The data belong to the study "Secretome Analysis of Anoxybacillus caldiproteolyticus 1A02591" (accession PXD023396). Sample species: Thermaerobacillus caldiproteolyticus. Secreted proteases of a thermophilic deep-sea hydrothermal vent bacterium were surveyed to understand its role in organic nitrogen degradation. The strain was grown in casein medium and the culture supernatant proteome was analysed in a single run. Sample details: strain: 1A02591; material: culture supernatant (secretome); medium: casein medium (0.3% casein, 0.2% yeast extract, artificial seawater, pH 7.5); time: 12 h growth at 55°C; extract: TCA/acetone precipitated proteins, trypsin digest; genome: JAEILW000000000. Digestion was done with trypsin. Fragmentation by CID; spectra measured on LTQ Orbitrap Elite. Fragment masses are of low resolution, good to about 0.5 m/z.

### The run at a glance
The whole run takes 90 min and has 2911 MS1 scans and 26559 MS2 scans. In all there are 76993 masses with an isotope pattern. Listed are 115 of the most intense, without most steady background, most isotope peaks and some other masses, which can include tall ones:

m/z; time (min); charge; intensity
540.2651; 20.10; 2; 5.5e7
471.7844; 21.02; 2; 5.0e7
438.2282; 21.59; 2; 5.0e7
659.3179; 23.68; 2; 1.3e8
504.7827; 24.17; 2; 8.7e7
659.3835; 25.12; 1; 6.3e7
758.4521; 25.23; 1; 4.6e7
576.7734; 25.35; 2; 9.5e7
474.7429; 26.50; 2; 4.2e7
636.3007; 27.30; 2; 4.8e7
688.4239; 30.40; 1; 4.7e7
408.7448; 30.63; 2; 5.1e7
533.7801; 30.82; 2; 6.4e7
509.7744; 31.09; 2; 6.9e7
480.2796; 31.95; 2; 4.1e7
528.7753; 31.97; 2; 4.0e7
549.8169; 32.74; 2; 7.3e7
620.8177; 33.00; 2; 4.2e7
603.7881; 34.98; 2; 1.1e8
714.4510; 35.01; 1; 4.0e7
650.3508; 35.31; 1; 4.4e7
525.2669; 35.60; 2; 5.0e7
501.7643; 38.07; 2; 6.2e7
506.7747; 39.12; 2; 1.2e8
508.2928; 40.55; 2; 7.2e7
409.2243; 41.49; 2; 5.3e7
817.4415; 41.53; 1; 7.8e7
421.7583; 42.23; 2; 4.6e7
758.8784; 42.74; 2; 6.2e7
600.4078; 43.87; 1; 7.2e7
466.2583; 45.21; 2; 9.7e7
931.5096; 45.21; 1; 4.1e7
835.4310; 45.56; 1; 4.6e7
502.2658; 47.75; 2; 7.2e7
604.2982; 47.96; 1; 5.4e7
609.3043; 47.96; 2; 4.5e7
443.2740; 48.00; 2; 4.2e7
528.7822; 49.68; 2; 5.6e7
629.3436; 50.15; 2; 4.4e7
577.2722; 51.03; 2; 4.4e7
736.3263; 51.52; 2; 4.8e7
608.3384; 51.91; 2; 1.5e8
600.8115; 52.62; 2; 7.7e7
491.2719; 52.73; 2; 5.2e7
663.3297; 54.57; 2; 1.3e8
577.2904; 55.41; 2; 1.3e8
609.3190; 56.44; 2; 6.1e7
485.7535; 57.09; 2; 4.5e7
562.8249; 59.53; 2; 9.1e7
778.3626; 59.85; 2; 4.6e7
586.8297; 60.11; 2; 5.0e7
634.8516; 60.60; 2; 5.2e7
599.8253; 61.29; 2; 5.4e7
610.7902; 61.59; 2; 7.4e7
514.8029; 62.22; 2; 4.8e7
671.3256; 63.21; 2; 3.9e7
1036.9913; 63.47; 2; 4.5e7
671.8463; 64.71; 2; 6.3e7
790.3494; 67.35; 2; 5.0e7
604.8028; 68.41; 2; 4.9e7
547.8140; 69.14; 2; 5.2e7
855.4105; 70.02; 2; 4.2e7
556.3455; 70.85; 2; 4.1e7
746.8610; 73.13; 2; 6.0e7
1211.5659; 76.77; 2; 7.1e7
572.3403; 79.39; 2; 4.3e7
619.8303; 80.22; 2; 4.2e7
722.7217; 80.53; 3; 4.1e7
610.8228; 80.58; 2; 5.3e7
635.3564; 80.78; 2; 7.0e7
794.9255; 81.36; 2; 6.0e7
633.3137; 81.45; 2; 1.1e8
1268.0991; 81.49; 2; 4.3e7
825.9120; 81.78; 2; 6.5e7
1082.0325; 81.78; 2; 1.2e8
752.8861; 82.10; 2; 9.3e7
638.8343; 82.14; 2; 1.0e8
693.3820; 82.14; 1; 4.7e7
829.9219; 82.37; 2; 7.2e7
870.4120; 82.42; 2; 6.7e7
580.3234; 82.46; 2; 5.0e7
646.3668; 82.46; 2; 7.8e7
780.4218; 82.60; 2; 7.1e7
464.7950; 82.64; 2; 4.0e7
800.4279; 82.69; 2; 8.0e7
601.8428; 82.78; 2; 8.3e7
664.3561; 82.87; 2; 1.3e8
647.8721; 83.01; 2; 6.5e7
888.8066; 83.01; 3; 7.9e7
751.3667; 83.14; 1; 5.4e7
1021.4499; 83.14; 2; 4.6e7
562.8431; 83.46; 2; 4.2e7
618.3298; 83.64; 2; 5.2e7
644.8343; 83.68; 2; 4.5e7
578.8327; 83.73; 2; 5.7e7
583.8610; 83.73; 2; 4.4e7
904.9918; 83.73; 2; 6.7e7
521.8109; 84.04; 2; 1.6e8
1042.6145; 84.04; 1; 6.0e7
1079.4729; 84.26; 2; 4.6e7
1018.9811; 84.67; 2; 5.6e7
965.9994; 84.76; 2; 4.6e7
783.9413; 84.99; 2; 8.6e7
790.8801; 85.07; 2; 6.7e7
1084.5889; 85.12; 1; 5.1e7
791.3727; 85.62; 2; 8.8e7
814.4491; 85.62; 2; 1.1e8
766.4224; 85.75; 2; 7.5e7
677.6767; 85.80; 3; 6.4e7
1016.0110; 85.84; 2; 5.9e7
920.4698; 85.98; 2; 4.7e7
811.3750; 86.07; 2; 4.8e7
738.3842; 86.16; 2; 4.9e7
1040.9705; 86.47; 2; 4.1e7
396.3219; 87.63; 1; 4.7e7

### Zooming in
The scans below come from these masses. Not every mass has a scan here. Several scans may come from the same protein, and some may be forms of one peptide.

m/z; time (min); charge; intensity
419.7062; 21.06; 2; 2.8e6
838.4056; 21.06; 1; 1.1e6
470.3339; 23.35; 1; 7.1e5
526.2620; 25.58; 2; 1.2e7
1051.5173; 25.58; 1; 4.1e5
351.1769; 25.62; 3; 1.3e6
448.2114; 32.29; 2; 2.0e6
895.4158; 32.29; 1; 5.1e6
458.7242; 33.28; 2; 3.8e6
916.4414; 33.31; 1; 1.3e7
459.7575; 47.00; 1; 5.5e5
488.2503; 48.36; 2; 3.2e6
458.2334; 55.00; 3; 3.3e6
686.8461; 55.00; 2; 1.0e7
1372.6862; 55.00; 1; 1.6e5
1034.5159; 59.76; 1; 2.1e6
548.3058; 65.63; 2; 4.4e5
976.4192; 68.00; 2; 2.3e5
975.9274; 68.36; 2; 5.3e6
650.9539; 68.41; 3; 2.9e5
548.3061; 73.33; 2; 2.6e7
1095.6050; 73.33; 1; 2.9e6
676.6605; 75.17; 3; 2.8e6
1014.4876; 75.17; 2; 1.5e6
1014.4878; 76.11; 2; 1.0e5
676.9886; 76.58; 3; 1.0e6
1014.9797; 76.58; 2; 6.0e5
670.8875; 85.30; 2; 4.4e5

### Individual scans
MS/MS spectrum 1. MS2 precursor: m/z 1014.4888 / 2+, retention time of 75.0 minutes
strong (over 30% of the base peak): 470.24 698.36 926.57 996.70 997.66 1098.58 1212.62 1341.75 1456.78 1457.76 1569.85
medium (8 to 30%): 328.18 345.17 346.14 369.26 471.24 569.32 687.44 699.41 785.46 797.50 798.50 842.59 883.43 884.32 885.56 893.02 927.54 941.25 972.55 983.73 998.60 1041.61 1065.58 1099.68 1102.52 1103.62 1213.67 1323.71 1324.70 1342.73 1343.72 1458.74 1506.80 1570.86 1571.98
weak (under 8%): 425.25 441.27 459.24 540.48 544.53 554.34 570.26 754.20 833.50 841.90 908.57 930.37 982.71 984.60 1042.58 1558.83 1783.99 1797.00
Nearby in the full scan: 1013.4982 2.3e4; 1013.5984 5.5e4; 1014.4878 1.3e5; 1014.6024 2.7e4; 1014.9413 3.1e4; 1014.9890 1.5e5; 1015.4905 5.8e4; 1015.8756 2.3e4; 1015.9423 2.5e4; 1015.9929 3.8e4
Peak identities: y3 = 369.26; y4 = 470.24; y5 = 569.32; y6 = 698.36; y7 = 797.50; y8 = 926.57; y9 = 1041.61; y10 = 1098.58; y11 = 1212.62; y12 = 1341.75; y13 = 1456.78; y14 = 1569.85; y14++ = 785.46; y15++ = 841.90; y16 = 1783.99; y17++ = 941.25; b4 = 459.24; b6 = 687.44; b8 = 930.37; b10 = 1102.52; b14 = 1558.83; b16 = 1797.00; y8-H2O = 908.57; y12-H2O = 1323.71; b3-H2O = 328.18; b4-H2O = 441.27; b5-H2O = 554.34; a5 = 544.53; y4 isotope = 471.24; y5 isotope = 570.26; y6 isotope = 699.41; y8 isotope = 927.54; y9 isotope = 1042.58; y10 isotope = 1099.68; b10 isotope = 1103.62; y12-H2O isotope = 1324.70; y12 isotope = 1342.73; y13 isotope = 1457.76; y14 isotope = 1570.86
First choice: FPTIIDENGDEVEVTHGR - 99%

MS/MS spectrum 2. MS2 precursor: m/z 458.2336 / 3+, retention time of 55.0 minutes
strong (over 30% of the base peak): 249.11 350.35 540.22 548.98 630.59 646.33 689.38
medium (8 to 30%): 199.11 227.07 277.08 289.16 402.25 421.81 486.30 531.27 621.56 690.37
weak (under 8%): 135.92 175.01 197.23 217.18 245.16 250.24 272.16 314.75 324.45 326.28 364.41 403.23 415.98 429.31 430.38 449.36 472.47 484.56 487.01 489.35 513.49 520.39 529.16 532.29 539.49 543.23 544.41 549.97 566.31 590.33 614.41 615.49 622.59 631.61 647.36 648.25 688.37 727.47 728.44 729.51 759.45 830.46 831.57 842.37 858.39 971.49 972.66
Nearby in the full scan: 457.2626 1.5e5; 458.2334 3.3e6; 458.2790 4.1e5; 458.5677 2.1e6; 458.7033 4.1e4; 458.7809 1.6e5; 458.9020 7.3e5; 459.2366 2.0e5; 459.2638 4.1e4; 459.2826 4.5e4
Peak identities: y2 = 289.16; y3 = 402.25; y4 = 531.27; y5 = 646.33; y6 = 759.45; y7 = 830.46; y9++ = 548.98; y10++ = 630.59; b2 = 277.08; b4 = 543.23; b5 = 614.41; b6 = 727.47; b7 = 842.37; b7++ = 421.81; b8 = 971.49; b8++ = 486.30; y10-H2O++ = 621.56; a2 = 249.11; y3 isotope = 403.23; y4 isotope = 532.29; b4 isotope = 544.41; b5 isotope = 615.49; y5 isotope = 647.36; b6 isotope = 728.44; y7 isotope = 831.57; b8 isotope = 972.66
First choice: LYEHALDEINR - 99%

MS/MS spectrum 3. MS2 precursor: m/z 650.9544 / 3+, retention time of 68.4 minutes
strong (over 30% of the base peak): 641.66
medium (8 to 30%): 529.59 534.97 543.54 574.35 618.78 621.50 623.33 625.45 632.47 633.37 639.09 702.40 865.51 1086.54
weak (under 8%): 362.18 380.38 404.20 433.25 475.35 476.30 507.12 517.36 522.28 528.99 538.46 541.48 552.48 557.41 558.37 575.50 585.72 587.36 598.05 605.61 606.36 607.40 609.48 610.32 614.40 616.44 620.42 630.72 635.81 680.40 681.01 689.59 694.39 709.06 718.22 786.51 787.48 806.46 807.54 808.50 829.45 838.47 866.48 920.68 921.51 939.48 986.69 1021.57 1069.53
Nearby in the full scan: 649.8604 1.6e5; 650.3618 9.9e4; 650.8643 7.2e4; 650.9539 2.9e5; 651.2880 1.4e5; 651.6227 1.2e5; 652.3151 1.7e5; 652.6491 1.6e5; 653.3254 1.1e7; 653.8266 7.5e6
Peak identities: y3 = 404.20; y4 = 517.36; y5 = 574.35; y6 = 702.40; y7 = 865.51; y10++ = 614.40; b4 = 522.28; b5 = 623.33; b7 = 838.47; b8 = 939.48; b9 = 1086.54; b10++ = 625.45; b9-H2O++ = 534.97; y5 isotope = 575.50; y7 isotope = 866.48
First choice: YDQDTTNTFYQGLNDR - 99%

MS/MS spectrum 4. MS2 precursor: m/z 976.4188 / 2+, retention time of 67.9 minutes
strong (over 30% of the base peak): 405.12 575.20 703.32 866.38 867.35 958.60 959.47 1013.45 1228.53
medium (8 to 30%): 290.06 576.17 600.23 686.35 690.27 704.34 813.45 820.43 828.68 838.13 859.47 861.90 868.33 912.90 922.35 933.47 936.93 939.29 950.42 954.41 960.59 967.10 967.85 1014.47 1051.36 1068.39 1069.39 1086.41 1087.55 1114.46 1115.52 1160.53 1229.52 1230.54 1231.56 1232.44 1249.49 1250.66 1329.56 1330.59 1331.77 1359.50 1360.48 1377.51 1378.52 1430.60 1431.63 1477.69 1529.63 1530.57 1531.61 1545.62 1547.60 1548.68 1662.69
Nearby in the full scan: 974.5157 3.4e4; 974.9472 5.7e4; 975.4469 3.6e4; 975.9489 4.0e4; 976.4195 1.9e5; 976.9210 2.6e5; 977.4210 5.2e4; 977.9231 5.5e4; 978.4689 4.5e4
Peak identities: y2 = 290.06; y3 = 405.12; y5 = 575.20; y6 = 703.32; y7 = 866.38; y8 = 1013.45; y9 = 1114.46; y10 = 1228.53; y11 = 1329.56; y12 = 1430.60; y13 = 1545.62; b8 = 939.29; b9 = 1086.41; b10 = 1249.49; b11 = 1377.51; b13 = 1547.60; b14 = 1662.69; y6-NH3 = 686.35; b8-NH3 = 922.35; b9-H2O = 1068.39; b9-NH3 = 1069.39; b10-NH3 = 1232.44; b11-H2O = 1359.50; b11-NH3 = 1360.48; b13-H2O = 1529.63; b13-NH3 = 1530.57; y5 isotope = 576.17; y6 isotope = 704.34; y7 isotope = 867.35; y8 isotope = 1014.47; b9 isotope = 1087.55; y9 isotope = 1115.52; y10 isotope = 1229.52; b10 isotope = 1250.66; y11 isotope = 1330.59; b11 isotope = 1378.52; y12 isotope = 1431.63; b13-NH3 isotope = 1531.61; b13 isotope = 1548.68
First choice: YDQDTTNTFYQGLN(+0.98)DR - 98%

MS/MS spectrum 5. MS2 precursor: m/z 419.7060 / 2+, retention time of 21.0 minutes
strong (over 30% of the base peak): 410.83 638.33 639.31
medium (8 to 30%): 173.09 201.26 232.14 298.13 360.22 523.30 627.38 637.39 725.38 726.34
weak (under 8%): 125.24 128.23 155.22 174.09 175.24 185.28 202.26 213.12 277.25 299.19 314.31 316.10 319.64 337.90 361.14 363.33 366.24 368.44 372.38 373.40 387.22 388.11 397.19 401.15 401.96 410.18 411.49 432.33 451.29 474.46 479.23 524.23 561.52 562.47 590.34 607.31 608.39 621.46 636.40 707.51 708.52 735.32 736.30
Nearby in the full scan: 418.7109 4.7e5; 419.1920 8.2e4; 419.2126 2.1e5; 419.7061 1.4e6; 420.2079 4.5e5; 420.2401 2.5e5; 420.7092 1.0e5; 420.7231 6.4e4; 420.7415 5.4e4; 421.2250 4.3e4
Peak identities: y2 = 232.14; y3 = 360.22; y4 = 523.30; y5 = 638.33; y5++ = 319.64; y6 = 725.38; y6++ = 363.33; b2 = 201.26; b3 = 316.10; b4 = 479.23; b5 = 607.31; b3-H2O = 298.13; a2 = 173.09; a4 = 451.29; a6 = 636.40; prec-H2O++ = 410.83; y3 isotope = 361.14; y4 isotope = 524.23; b5 isotope = 608.39; y5 isotope = 639.31; y6 isotope = 726.34
First choice: LSDYQGR - 99%

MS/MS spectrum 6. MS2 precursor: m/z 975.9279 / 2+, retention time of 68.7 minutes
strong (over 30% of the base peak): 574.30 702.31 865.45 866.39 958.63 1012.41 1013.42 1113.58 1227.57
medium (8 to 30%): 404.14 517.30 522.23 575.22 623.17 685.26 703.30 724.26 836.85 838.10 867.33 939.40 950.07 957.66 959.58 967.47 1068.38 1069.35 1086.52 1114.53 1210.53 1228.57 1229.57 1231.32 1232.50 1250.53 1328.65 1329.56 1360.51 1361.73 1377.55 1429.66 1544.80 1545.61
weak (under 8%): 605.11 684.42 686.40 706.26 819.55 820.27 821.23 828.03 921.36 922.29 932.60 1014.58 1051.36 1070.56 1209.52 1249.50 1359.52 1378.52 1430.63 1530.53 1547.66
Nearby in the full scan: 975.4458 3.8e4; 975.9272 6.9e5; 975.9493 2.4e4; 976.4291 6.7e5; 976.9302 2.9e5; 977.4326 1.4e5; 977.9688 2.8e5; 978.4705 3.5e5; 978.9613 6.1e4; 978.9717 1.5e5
The same neutral mass as scan 3, in a different charge state and at about the same time. Recurring here: that scan's b5, b8, b9, y3, y4, y5, y6 and y7.
Peak identities: y3 = 404.14; y4 = 517.30; y5 = 574.30; y6 = 702.31; y7 = 865.45; y8 = 1012.41; y9 = 1113.58; y10 = 1227.57; y11 = 1328.65; y12 = 1429.66; y13 = 1544.80; y14++ = 836.85; b4 = 522.23; b5 = 623.17; b6 = 724.26; b8 = 939.40; b9 = 1086.52; b10 = 1249.50; b11 = 1377.55; b13 = 1547.66; y6-H2O = 684.42; y6-NH3 = 685.26; y10-H2O = 1209.52; y10-NH3 = 1210.53; y14-H2O++ = 828.03; b6-H2O = 706.26; b7-H2O = 820.27; b8-H2O = 921.36; b9-H2O = 1068.38; b9-NH3 = 1069.35; b10-NH3 = 1232.50; b11-H2O = 1359.52; b11-NH3 = 1360.51; b13-NH3 = 1530.53; y5 isotope = 575.22; y6 isotope = 703.30; y7 isotope = 866.39; y8 isotope = 1013.42; y9 isotope = 1114.53; y10 isotope = 1228.57; y11 isotope = 1329.56; b11 isotope = 1378.52; y12 isotope = 1430.63; y13 isotope = 1545.61
First choice: YDQDTTNTFYQGLNDR - 99%

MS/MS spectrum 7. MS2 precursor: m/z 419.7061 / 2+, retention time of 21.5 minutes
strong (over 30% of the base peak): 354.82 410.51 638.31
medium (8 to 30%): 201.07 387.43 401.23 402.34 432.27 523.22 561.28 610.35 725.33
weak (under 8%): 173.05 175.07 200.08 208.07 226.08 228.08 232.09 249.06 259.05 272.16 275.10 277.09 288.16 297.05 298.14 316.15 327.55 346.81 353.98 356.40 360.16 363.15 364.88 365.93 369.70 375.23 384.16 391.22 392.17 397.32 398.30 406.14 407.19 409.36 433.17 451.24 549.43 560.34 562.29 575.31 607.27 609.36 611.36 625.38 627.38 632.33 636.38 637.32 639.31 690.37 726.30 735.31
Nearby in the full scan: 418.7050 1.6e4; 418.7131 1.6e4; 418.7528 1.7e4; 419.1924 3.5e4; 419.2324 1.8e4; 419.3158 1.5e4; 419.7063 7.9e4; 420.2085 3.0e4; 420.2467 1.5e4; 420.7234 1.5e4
Same precursor as scan 5. The peaks in common include scan 5's b2, b3, b5, y2, y3, y4, y5 and y6.
Peak identities: y1 = 175.07; y2 = 232.09; y3 = 360.16; y4 = 523.22; y5 = 638.31; y6 = 725.33; b2 = 201.07; b3 = 316.15; b5 = 607.27; b3-H2O = 298.14; a2 = 173.05; a3 = 288.16; prec-H2O++ = 410.51; y5 isotope = 639.31; y6 isotope = 726.30
First choice: LSDYQGR - 99%

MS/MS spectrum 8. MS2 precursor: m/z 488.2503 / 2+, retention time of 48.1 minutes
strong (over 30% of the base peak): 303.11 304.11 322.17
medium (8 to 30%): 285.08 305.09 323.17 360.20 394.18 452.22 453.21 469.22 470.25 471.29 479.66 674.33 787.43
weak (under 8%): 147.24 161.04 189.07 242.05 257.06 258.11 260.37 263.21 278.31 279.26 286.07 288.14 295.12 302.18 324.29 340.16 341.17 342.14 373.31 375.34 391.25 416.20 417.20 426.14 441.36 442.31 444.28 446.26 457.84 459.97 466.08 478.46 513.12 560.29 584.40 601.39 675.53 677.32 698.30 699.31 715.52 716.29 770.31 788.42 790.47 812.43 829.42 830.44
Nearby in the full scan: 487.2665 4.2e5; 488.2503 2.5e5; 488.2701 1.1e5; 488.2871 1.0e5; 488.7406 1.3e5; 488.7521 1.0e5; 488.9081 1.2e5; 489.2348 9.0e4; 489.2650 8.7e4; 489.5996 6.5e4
Peak identities: y3 = 375.34; y4 = 446.26; y5 = 560.29; y6 = 674.33; y7 = 787.43; y7++ = 394.18; b2 = 189.07; b3 = 302.18; b4 = 416.20; b7 = 716.29; b8 = 829.42; b3-NH3 = 285.08; b8-NH3 = 812.43; a2 = 161.04; b4 isotope = 417.20; y7 isotope = 788.42; b8 isotope = 830.44
First choice: GMLNNADLK - 99%

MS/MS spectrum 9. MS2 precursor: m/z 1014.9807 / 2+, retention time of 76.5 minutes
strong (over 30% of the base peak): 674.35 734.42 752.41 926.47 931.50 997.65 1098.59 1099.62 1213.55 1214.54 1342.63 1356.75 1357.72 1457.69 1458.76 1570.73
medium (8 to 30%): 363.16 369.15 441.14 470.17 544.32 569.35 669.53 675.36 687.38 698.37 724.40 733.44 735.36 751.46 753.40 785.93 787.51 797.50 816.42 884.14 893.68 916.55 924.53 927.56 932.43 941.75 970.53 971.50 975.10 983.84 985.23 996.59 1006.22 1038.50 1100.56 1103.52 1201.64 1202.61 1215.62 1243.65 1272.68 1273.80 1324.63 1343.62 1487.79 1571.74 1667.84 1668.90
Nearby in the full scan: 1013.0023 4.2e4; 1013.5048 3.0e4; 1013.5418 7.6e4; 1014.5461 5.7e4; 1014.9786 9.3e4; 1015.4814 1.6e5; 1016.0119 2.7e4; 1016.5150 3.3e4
Compared with scan 1, this peptide measures about 0.98 Da heavier. Recurring here: that scan's y4, y5, y6, y7, y8, y10, y14++ and y17++.
Peak identities: y3 = 369.15; y4 = 470.17; y5 = 569.35; y6 = 698.37; y7 = 797.50; y8 = 926.47; y10 = 1098.59; y11 = 1213.55; y12 = 1342.63; y13 = 1457.69; y14 = 1570.73; y14++ = 785.93; y17++ = 941.75; b6 = 687.38; b7 = 816.42; b8 = 931.50; b10 = 1103.52; y12-H2O = 1324.63; b9-H2O = 970.53; b9-NH3 = 971.50; a5 = 544.32; prec-H2O++ = 1006.22; y8 isotope = 927.56; b8 isotope = 932.43; y10 isotope = 1099.62; y11 isotope = 1214.54; y12 isotope = 1343.62; y13 isotope = 1458.76; y14 isotope = 1571.74
First choice: FPTIIDEN(+0.98)GDEVEVTHGR - 99%

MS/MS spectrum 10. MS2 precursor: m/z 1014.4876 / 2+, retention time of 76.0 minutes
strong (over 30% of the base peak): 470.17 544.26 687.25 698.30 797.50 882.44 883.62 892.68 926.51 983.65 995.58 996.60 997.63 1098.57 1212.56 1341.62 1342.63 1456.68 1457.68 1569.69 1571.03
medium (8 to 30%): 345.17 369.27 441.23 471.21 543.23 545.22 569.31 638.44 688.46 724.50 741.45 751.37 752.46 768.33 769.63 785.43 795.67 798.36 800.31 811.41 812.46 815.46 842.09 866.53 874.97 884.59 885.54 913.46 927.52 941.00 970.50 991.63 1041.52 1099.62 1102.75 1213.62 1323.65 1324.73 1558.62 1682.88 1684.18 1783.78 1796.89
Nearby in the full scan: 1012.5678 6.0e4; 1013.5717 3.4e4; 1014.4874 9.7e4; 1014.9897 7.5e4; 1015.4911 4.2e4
Same precursor as scan 1. The peaks in common include that scan's y11, y12, y13, y14, y14++, y15++, y16 and y17++.
Peak identities: y3 = 369.27; y4 = 470.17; y5 = 569.31; y6 = 698.30; y7 = 797.50; y8 = 926.51; y9 = 1041.52; y10 = 1098.57; y11 = 1212.56; y12 = 1341.62; y13 = 1456.68; y14 = 1569.69; y14++ = 785.43; y15 = 1682.88; y15++ = 842.09; y16 = 1783.78; y16++ = 892.68; y17++ = 941.00; b6 = 687.25; b14 = 1558.62; b16 = 1796.89; y12-H2O = 1323.65; b4-H2O = 441.23; b8-NH3 = 913.46; b9-NH3 = 970.50; a5 = 544.26; y4 isotope = 471.21; y8 isotope = 927.52; y10 isotope = 1099.62; y12-H2O isotope = 1324.73; y12 isotope = 1342.63; y13 isotope = 1457.68
First choice: FPTIIDENGDEVEVTHGR - 99%

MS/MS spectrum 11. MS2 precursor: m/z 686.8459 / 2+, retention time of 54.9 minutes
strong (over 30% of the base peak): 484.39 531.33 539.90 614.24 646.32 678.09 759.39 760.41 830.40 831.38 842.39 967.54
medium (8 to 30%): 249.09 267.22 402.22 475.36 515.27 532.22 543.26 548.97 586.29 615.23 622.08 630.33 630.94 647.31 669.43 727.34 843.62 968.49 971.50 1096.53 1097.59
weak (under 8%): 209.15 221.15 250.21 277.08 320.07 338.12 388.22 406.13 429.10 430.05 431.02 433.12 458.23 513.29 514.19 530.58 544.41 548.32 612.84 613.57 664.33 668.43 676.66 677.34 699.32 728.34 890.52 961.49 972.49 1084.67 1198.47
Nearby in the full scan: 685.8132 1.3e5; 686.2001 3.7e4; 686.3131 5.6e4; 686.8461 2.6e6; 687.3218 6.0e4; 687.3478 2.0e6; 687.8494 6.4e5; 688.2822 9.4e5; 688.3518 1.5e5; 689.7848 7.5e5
The same neutral mass as scan 2, at another charge and at about the same time. Recurring here: that scan's b8, y3, y4, y5, y6, y7, y9++ and y10++.
Peak identities: y3 = 402.22; y4 = 531.33; y5 = 646.32; y6 = 759.39; y7 = 830.40; y8 = 967.54; y8++ = 484.39; y9 = 1096.53; y9++ = 548.97; y10++ = 630.33; b2 = 277.08; b3 = 406.13; b4 = 543.26; b5 = 614.24; b6 = 727.34; b7 = 842.39; b8 = 971.50; b9 = 1084.67; b10 = 1198.47; y4-H2O = 513.29; y4-NH3 = 514.19; y8-H2O++ = 475.36; y9-H2O++ = 539.90; b3-H2O = 388.22; a2 = 249.09; a4 = 515.27; a5 = 586.29; a6 = 699.32; prec-H2O++ = 678.09; y4 isotope = 532.22; b4 isotope = 544.41; b5 isotope = 615.23; y5 isotope = 647.31; b6 isotope = 728.34; y6 isotope = 760.41; y7 isotope = 831.38; y8 isotope = 968.49; b8 isotope = 972.49; y9 isotope = 1097.59
First choice: LYEHALDEINR - 99%

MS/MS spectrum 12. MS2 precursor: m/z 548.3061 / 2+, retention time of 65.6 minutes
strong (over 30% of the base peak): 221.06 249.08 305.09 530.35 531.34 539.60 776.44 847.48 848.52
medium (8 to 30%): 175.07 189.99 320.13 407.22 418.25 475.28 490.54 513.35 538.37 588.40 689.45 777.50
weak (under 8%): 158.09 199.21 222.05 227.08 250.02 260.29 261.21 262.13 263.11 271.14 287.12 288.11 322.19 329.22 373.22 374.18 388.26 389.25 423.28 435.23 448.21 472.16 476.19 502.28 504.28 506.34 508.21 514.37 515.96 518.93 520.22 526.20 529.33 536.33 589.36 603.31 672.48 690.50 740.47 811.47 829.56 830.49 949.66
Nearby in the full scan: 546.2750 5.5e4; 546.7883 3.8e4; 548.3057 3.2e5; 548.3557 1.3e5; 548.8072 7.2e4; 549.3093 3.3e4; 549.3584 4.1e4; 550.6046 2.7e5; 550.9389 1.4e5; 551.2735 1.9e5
Peak identities: y2 = 260.29; y4 = 388.26; y5 = 475.28; y6 = 588.40; y7 = 689.45; y8 = 776.44; y9 = 847.48; b2 = 249.08; b3 = 320.13; b4 = 407.22; b5 = 508.21; y7-NH3 = 672.48; y9-H2O = 829.56; b6-H2O = 603.31; a2 = 221.06; prec-H2O++ = 539.60; y5 isotope = 476.19; y6 isotope = 589.36; y7 isotope = 690.50; y8 isotope = 777.50; y9 isotope = 848.52
First choice: TFASTLSGAIK - 99%

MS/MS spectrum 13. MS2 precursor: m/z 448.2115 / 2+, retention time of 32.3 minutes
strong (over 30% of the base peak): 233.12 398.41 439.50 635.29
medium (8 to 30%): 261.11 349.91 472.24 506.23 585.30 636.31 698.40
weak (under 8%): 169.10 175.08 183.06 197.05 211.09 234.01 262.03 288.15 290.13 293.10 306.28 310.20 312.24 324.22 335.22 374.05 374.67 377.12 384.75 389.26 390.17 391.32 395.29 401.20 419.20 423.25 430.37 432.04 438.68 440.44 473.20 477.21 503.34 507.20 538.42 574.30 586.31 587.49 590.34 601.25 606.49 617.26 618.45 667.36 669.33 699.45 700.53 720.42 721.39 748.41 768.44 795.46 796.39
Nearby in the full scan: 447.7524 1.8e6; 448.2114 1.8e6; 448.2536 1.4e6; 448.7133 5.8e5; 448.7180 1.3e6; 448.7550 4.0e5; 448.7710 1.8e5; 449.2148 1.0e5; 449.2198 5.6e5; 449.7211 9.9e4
Peak identities: y1 = 175.08; y2 = 290.13; y3 = 419.20; y4 = 506.23; y5 = 635.29; y6 = 748.41; b2 = 261.11; b3 = 390.17; b4 = 477.21; y5-H2O = 617.26; a2 = 233.12; prec-H2O++ = 439.50; b3 isotope = 391.32; y4 isotope = 507.20; y5-H2O isotope = 618.45; y5 isotope = 636.31
First choice: FLESEDR - 99%

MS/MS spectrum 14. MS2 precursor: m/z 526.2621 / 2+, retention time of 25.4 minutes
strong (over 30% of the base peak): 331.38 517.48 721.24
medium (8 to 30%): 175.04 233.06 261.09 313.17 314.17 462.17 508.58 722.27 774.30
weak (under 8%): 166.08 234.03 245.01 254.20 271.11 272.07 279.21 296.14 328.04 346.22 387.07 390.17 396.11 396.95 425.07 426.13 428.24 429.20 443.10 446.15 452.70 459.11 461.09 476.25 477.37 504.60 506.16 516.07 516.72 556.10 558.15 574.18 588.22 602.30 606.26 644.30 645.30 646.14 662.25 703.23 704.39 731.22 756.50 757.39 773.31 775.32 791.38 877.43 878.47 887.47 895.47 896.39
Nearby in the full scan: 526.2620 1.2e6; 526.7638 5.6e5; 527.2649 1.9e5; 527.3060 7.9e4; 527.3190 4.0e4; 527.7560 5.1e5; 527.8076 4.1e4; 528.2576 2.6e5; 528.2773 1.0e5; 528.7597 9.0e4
Against scan 13, the neutral mass is about 156.10 Da heavier. Shared peaks include scan 13's b2, b3 and y1. Moved by the same mass: that scan's y2 to 446.15 (y3 here), y4 to 662.25 (y5 here), y5 to 791.38 (y6 here).
Peak identities: y1 = 175.04; y3 = 446.15; y5 = 662.25; y6 = 791.38; y7++ = 452.70; b2 = 261.09; b3 = 390.17; b5 = 606.26; b6 = 721.24; b7 = 877.43; y2-H2O = 313.17; y3-H2O = 428.24; y5-H2O = 644.30; y5-NH3 = 645.30; y6-H2O = 773.31; y6-NH3 = 774.30; b4-H2O = 459.11; b5-H2O = 588.22; b6-H2O = 703.23; a2 = 233.06; y5++ or y2 = 331.38; prec-H2O++ = 517.48; y5-NH3 isotope = 646.14; b6-H2O isotope = 704.39; b6 isotope = 722.27; y6-NH3 isotope = 775.32; b7 isotope = 878.47
First choice: FLESEDRR - 99%

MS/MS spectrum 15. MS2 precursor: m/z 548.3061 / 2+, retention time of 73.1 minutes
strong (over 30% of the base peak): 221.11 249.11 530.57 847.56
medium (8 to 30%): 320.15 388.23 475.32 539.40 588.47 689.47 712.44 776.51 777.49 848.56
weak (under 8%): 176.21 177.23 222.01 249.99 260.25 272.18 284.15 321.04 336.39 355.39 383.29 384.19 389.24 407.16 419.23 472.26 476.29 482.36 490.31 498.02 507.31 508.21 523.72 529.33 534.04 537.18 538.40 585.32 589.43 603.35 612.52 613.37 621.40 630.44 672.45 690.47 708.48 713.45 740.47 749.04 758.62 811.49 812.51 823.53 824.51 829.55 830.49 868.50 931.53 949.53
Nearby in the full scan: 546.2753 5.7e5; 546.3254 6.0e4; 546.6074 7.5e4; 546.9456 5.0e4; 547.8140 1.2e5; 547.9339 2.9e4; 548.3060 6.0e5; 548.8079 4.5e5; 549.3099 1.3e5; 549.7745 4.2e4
The same precursor as scan 12, but 8 min later. Shared peaks include scan 12's b5, y2, y4, y5, y6, y7, y8 and y9.
Peak identities: y2 = 260.25; y4 = 388.23; y5 = 475.32; y6 = 588.47; y7 = 689.47; y8 = 776.51; y9 = 847.56; y10++ = 498.02; b2 = 249.11; b3 = 320.15; b4 = 407.16; b5 = 508.21; b6 = 621.40; b10 = 949.53; y7-NH3 = 672.45; y9-H2O = 829.55; b5-H2O = 490.31; b6-H2O = 603.35; b10-H2O = 931.53; a2 = 221.11; prec-H2O++ = 539.40; y5 isotope = 476.29; y6 isotope = 589.43; y8 isotope = 777.49; y9 isotope = 848.56
First choice: TFASTLSGAIK - 99%

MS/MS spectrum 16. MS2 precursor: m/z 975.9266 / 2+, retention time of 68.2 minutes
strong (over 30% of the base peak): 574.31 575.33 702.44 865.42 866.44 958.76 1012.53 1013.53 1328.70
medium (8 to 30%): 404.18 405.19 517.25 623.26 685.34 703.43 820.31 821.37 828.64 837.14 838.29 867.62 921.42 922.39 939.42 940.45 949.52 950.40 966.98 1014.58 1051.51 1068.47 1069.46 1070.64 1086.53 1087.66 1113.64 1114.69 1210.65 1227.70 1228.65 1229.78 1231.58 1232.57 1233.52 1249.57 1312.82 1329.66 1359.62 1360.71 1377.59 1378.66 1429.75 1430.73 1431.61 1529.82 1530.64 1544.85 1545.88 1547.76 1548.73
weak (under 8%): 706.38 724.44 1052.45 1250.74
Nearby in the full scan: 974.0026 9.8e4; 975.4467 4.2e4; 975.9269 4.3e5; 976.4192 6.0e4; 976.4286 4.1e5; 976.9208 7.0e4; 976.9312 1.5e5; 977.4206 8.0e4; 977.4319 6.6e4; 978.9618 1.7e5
The same precursor as scan 6. Shared peaks include scan 6's y7, y8, y9, y10, y11, y12, y13 and y14++.
Peak identities: y3 = 404.18; y4 = 517.25; y5 = 574.31; y6 = 702.44; y7 = 865.42; y8 = 1012.53; y9 = 1113.64; y10 = 1227.70; y11 = 1328.70; y12 = 1429.75; y13 = 1544.85; y14++ = 837.14; b5 = 623.26; b6 = 724.44; b8 = 939.42; b9 = 1086.53; b10 = 1249.57; b11 = 1377.59; b13 = 1547.76; y10-NH3 = 1210.65; b6-H2O = 706.38; b7-H2O = 820.31; b8-H2O = 921.42; b8-NH3 = 922.39; b9-H2O = 1068.47; b9-NH3 = 1069.46; b10-H2O = 1231.58; b10-NH3 = 1232.57; b11-H2O = 1359.62; b13-H2O = 1529.82; b13-NH3 = 1530.64; prec-H2O++ = 966.98; y5 isotope = 575.33; y6 isotope = 703.43; y7 isotope = 866.44; b8 isotope = 940.45; y8 isotope = 1013.53; b9-NH3 isotope = 1070.64; b9 isotope = 1087.66; y9 isotope = 1114.69; b10-NH3 isotope = 1233.52; b10 isotope = 1250.74; y11 isotope = 1329.66; b11 isotope = 1378.66; y12 isotope = 1430.73; y13 isotope = 1545.88; b13 isotope = 1548.73
First choice: YDQDTTNTFYQGLNDR - 99%

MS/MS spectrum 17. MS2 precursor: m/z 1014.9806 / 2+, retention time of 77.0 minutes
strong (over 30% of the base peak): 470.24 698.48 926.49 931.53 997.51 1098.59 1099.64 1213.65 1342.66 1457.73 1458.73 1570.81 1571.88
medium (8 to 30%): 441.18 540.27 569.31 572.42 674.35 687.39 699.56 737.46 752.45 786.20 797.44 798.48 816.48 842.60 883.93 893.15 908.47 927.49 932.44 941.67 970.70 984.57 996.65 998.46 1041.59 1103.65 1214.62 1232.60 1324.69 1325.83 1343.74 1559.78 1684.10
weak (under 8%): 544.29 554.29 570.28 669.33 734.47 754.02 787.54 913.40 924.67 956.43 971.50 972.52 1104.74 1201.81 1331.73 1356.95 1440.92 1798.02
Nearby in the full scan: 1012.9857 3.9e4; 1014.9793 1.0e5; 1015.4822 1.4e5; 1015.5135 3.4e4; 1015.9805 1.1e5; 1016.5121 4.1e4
Same precursor as scan 9. Recurring here: scan 9's y8, y10, y11, y12, y13, y14, y14++ and y17++.
Peak identities: y4 = 470.24; y5 = 569.31; y6 = 698.48; y7 = 797.44; y8 = 926.49; y9 = 1041.59; y10 = 1098.59; y11 = 1213.65; y12 = 1342.66; y13 = 1457.73; y14 = 1570.81; y14++ = 786.20; y15 = 1684.10; y15++ = 842.60; y16++ = 893.15; y17++ = 941.67; b5 = 572.42; b6 = 687.39; b7 = 816.48; b8 = 931.53; b10 = 1103.65; b11 = 1232.60; b12 = 1331.73; b14 = 1559.78; b16 = 1798.02; y8-H2O = 908.47; y12-H2O = 1324.69; y16-H2O++ = 883.93; b4-H2O = 441.18; b5-H2O = 554.29; b6-H2O = 669.33; b8-H2O = 913.40; b9-H2O = 970.70; a5 = 544.29; y5 isotope = 570.28; y6 isotope = 699.56; y8 isotope = 927.49; b8 isotope = 932.44; y10 isotope = 1099.64; b10 isotope = 1104.74; y12-H2O isotope = 1325.83; y12 isotope = 1343.74; y13 isotope = 1458.73; y14 isotope = 1571.88
First choice: FPTIIDEN(+0.98)GDEVEVTHGR - 99%

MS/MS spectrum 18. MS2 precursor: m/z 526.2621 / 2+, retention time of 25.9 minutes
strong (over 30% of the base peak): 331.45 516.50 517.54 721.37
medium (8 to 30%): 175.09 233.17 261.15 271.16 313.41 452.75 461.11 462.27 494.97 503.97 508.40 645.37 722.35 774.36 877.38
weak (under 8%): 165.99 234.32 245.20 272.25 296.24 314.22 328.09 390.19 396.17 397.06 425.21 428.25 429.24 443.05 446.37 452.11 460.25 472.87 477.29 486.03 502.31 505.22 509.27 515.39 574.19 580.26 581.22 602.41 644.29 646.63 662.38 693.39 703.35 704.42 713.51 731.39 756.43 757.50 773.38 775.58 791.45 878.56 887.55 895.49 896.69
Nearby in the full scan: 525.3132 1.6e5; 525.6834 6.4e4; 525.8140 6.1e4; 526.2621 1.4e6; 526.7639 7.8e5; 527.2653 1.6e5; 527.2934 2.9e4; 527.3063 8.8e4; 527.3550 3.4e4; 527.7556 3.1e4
The same precursor as scan 14. The peaks in common include that scan's b3, b6, b7, y1, y3, y5, y6 and y7++.
Peak identities: y1 = 175.09; y3 = 446.37; y5 = 662.38; y6 = 791.45; y6++ = 396.17; y7++ = 452.75; b2 = 261.15; b3 = 390.19; b4 = 477.29; b6 = 721.37; b7 = 877.38; y3-H2O = 428.25; y5-H2O = 644.29; y5-NH3 = 645.37; y6-H2O = 773.38; y6-NH3 = 774.36; b6-H2O = 703.35; a2 = 233.17; y5++ or y2 = 331.45; b6-H2O isotope = 704.42; b6 isotope = 722.35; b7 isotope = 878.56
First choice: FLESEDRR - 99%

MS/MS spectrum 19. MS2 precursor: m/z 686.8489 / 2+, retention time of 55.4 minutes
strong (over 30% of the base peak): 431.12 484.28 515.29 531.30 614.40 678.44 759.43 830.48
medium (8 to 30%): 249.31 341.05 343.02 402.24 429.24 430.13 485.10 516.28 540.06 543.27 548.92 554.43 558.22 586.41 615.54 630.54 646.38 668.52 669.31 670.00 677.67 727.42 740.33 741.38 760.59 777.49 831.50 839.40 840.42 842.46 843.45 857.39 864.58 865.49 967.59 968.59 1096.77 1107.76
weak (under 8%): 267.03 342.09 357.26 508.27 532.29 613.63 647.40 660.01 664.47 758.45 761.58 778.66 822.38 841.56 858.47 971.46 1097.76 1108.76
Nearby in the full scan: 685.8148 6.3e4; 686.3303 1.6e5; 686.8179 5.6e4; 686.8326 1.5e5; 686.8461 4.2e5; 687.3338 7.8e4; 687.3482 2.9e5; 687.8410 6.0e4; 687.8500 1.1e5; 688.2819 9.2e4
Same neutral mass as scan 2, in a different charge state and at about the same time. Recurring here: that scan's b8, y3, y4, y5, y6, y7, y9++ and y10++.
Peak identities: y3 = 402.24; y4 = 531.30; y5 = 646.38; y6 = 759.43; y7 = 830.48; y8 = 967.59; y8++ = 484.28; y9++ = 548.92; y10++ = 630.54; b4 = 543.27; b5 = 614.40; b6 = 727.42; b7 = 842.46; b8 = 971.46; y6-H2O = 741.38; a2 = 249.31; a4 = 515.29; y4 isotope = 532.29; b5 isotope = 615.54; y5 isotope = 647.40; y6 isotope = 760.59; y7 isotope = 831.50; b7 isotope = 843.45; y8 isotope = 968.59
First choice: LYEHALDEINR - 99%

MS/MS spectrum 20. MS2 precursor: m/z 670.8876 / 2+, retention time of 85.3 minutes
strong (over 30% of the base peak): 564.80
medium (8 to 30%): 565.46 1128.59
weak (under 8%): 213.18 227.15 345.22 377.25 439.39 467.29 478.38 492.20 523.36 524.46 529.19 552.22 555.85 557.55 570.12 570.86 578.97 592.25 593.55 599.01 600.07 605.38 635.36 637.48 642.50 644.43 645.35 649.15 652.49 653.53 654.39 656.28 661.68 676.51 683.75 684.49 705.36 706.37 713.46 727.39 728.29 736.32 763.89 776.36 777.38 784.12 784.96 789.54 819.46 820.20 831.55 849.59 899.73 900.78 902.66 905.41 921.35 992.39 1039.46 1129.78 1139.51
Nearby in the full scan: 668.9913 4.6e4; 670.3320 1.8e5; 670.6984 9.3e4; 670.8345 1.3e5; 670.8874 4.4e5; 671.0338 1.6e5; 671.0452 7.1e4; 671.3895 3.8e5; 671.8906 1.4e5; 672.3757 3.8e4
Peak identities: y4 = 492.20; y10 = 1128.59; y10++ = 564.80; y10 isotope = 1129.78
First choice: IVPEILAIDETK - 99%

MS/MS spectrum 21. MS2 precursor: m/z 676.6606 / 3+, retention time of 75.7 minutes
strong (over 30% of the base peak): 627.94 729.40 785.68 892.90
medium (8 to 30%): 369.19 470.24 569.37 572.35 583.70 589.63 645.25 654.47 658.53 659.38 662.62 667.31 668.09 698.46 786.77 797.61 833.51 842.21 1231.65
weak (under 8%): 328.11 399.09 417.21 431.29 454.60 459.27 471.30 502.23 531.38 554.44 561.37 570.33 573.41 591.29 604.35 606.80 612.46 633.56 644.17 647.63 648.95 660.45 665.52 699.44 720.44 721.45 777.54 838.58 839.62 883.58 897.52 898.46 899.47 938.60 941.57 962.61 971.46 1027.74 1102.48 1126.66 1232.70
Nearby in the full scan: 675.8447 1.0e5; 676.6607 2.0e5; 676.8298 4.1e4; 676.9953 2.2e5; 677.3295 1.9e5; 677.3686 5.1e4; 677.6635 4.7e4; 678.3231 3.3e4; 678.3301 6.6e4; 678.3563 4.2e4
The same neutral mass as scan 10, in a different charge state and at about the same time. Shared peaks include that scan's y3, y4, y5, y6, y7, y14++, y15++ and y16++.
Peak identities: y3 = 369.19; y4 = 470.24; y5 = 569.37; y6 = 698.46; y7 = 797.61; y11++ = 606.80; y14++ = 785.68; y15++ = 842.21; y16++ = 892.90; y17+++ = 627.94; b4 = 459.27; b5 = 572.35; b10 = 1102.48; b11 = 1231.65; y12-H2O++ = 662.62; b5-H2O = 554.44; a6 = 659.38; y4 isotope = 471.30; y5 isotope = 570.33; b5 isotope = 573.41; y6 isotope = 699.44; b11 isotope = 1232.70
First choice: FPTIIDENGDEVEVTHGR - 99%

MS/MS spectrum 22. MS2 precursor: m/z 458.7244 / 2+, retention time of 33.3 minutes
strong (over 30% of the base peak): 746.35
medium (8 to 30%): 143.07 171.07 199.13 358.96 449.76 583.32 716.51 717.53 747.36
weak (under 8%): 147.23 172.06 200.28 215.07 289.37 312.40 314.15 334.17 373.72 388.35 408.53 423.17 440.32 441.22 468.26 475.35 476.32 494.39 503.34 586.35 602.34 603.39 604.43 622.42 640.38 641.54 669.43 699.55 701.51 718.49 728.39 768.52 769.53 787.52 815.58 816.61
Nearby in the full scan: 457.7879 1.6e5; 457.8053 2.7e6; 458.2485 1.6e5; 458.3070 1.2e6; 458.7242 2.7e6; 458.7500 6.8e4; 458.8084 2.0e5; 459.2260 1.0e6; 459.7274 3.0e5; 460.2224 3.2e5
Peak identities: y5 = 583.32; y6 = 746.35; y6++ = 373.72; b2 = 171.07; b3 = 334.17; a2 = 143.07; prec-H2O++ = 449.76; y6 isotope = 747.36
First choice: AVYDTYGK - 99%

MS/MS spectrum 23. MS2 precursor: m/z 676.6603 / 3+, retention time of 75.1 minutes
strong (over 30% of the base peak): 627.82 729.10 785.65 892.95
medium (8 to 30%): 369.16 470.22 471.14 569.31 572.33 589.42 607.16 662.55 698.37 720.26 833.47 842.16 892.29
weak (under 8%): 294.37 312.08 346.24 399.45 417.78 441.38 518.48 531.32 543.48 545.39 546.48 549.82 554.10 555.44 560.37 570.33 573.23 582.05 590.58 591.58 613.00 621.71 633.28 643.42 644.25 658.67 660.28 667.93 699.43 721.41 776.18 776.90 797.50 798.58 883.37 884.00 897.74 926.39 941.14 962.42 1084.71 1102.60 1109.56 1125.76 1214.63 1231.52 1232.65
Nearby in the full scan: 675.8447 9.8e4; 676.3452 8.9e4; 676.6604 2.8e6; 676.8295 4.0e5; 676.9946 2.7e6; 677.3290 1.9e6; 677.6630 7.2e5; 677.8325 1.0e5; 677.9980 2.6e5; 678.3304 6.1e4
Same precursor as scan 21. The peaks in common include scan 21's y3, y4, y5, y6, y7, y14++, y15++ and y17+++.
Peak identities: y3 = 369.16; y4 = 470.22; y5 = 569.31; y6 = 698.37; y7 = 797.50; y8 = 926.39; y10++ = 549.82; y13++ = 729.10; y14++ = 785.65; y15++ = 842.16; y16++ = 892.29; y17++ = 941.14; y17+++ = 627.82; b3 = 346.24; b5 = 572.33; b10 = 1102.60; b11 = 1231.52; y12-H2O++ = 662.55; y16-H2O+++ = 589.42; y11++ or b11-H2O++ = 607.16; y13-NH3++ or y13-H2O++ = 720.26; y4 isotope = 471.14; y5 isotope = 570.33; y6 isotope = 699.43; b11 isotope = 1232.65
First choice: FPTIIDENGDEVEVTHGR - 99%

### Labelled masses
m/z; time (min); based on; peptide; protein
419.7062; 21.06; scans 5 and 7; LSDYQGR; Oligopeptidase F (A0A7V9Z6F6)
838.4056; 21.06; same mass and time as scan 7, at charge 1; LSDYQGR; Oligopeptidase F (A0A7V9Z6F6)
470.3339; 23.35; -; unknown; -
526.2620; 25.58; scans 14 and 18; FLESEDRR; Oligopeptidase F (A0A7V9Z6F6)
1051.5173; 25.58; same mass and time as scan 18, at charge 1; FLESEDRR; Oligopeptidase F (A0A7V9Z6F6)
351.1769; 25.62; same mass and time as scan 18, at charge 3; FLESEDRR; Oligopeptidase F (A0A7V9Z6F6)
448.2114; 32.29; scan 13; FLESEDR; Oligopeptidase F (A0A7V9Z6F6)
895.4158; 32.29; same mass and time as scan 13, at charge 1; FLESEDR; Oligopeptidase F (A0A7V9Z6F6)
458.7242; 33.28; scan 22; AVYDTYGK; Oligopeptidase F (A0A7V9Z6F6)
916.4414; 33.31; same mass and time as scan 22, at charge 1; AVYDTYGK; Oligopeptidase F (A0A7V9Z6F6)
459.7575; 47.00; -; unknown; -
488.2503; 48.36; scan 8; GMLNNADLK; Oligopeptidase F (A0A7V9Z6F6)
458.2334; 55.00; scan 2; LYEHALDEINR; Oligopeptidase F (A0A7V9Z6F6)
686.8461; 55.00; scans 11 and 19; LYEHALDEINR; Oligopeptidase F (A0A7V9Z6F6)
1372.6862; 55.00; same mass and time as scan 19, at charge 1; LYEHALDEINR; Oligopeptidase F (A0A7V9Z6F6)
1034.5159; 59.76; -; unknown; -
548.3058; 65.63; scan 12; TFASTLSGAIK; Oligopeptidase F (A0A7V9Z6F6)
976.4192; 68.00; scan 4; YDQDTTNTFYQGLN(+0.98)DR; Oligopeptidase F (A0A7V9Z6F6)
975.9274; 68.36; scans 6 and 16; YDQDTTNTFYQGLNDR; Oligopeptidase F (A0A7V9Z6F6)
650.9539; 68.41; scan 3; YDQDTTNTFYQGLNDR; Oligopeptidase F (A0A7V9Z6F6)
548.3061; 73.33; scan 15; TFASTLSGAIK; Oligopeptidase F (A0A7V9Z6F6)
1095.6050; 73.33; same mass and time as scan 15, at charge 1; TFASTLSGAIK; Oligopeptidase F (A0A7V9Z6F6)
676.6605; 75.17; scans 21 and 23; FPTIIDENGDEVEVTHGR; Oligopeptidase F (A0A7V9Z6F6)
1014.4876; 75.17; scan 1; FPTIIDENGDEVEVTHGR; Oligopeptidase F (A0A7V9Z6F6)
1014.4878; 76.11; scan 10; FPTIIDENGDEVEVTHGR; Oligopeptidase F (A0A7V9Z6F6)
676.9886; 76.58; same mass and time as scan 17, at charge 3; FPTIIDEN(+0.98)GDEVEVTHGR; Oligopeptidase F (A0A7V9Z6F6)
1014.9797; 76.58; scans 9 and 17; FPTIIDEN(+0.98)GDEVEVTHGR; Oligopeptidase F (A0A7V9Z6F6)
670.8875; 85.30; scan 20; IVPEILAIDETK; Oligopeptidase F (A0A7V9Z6F6)

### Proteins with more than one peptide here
- Scans 1, 2, 3, 4, 5, 6, 7, 8, 9, 10, 11, 12, 13, 14, 15, 16, 17, 18, 19, 20, 21, 22 and 23: 10 peptides of Oligopeptidase F (HNR31_001708, A0A7V9Z6F6, Thermaerobacillus caldiproteolyticus). These scans cover residues 48-54, 87-102, 117-128, 141-151, 180-206, 210-217, 225-232 and 236-246 of its 605 residues.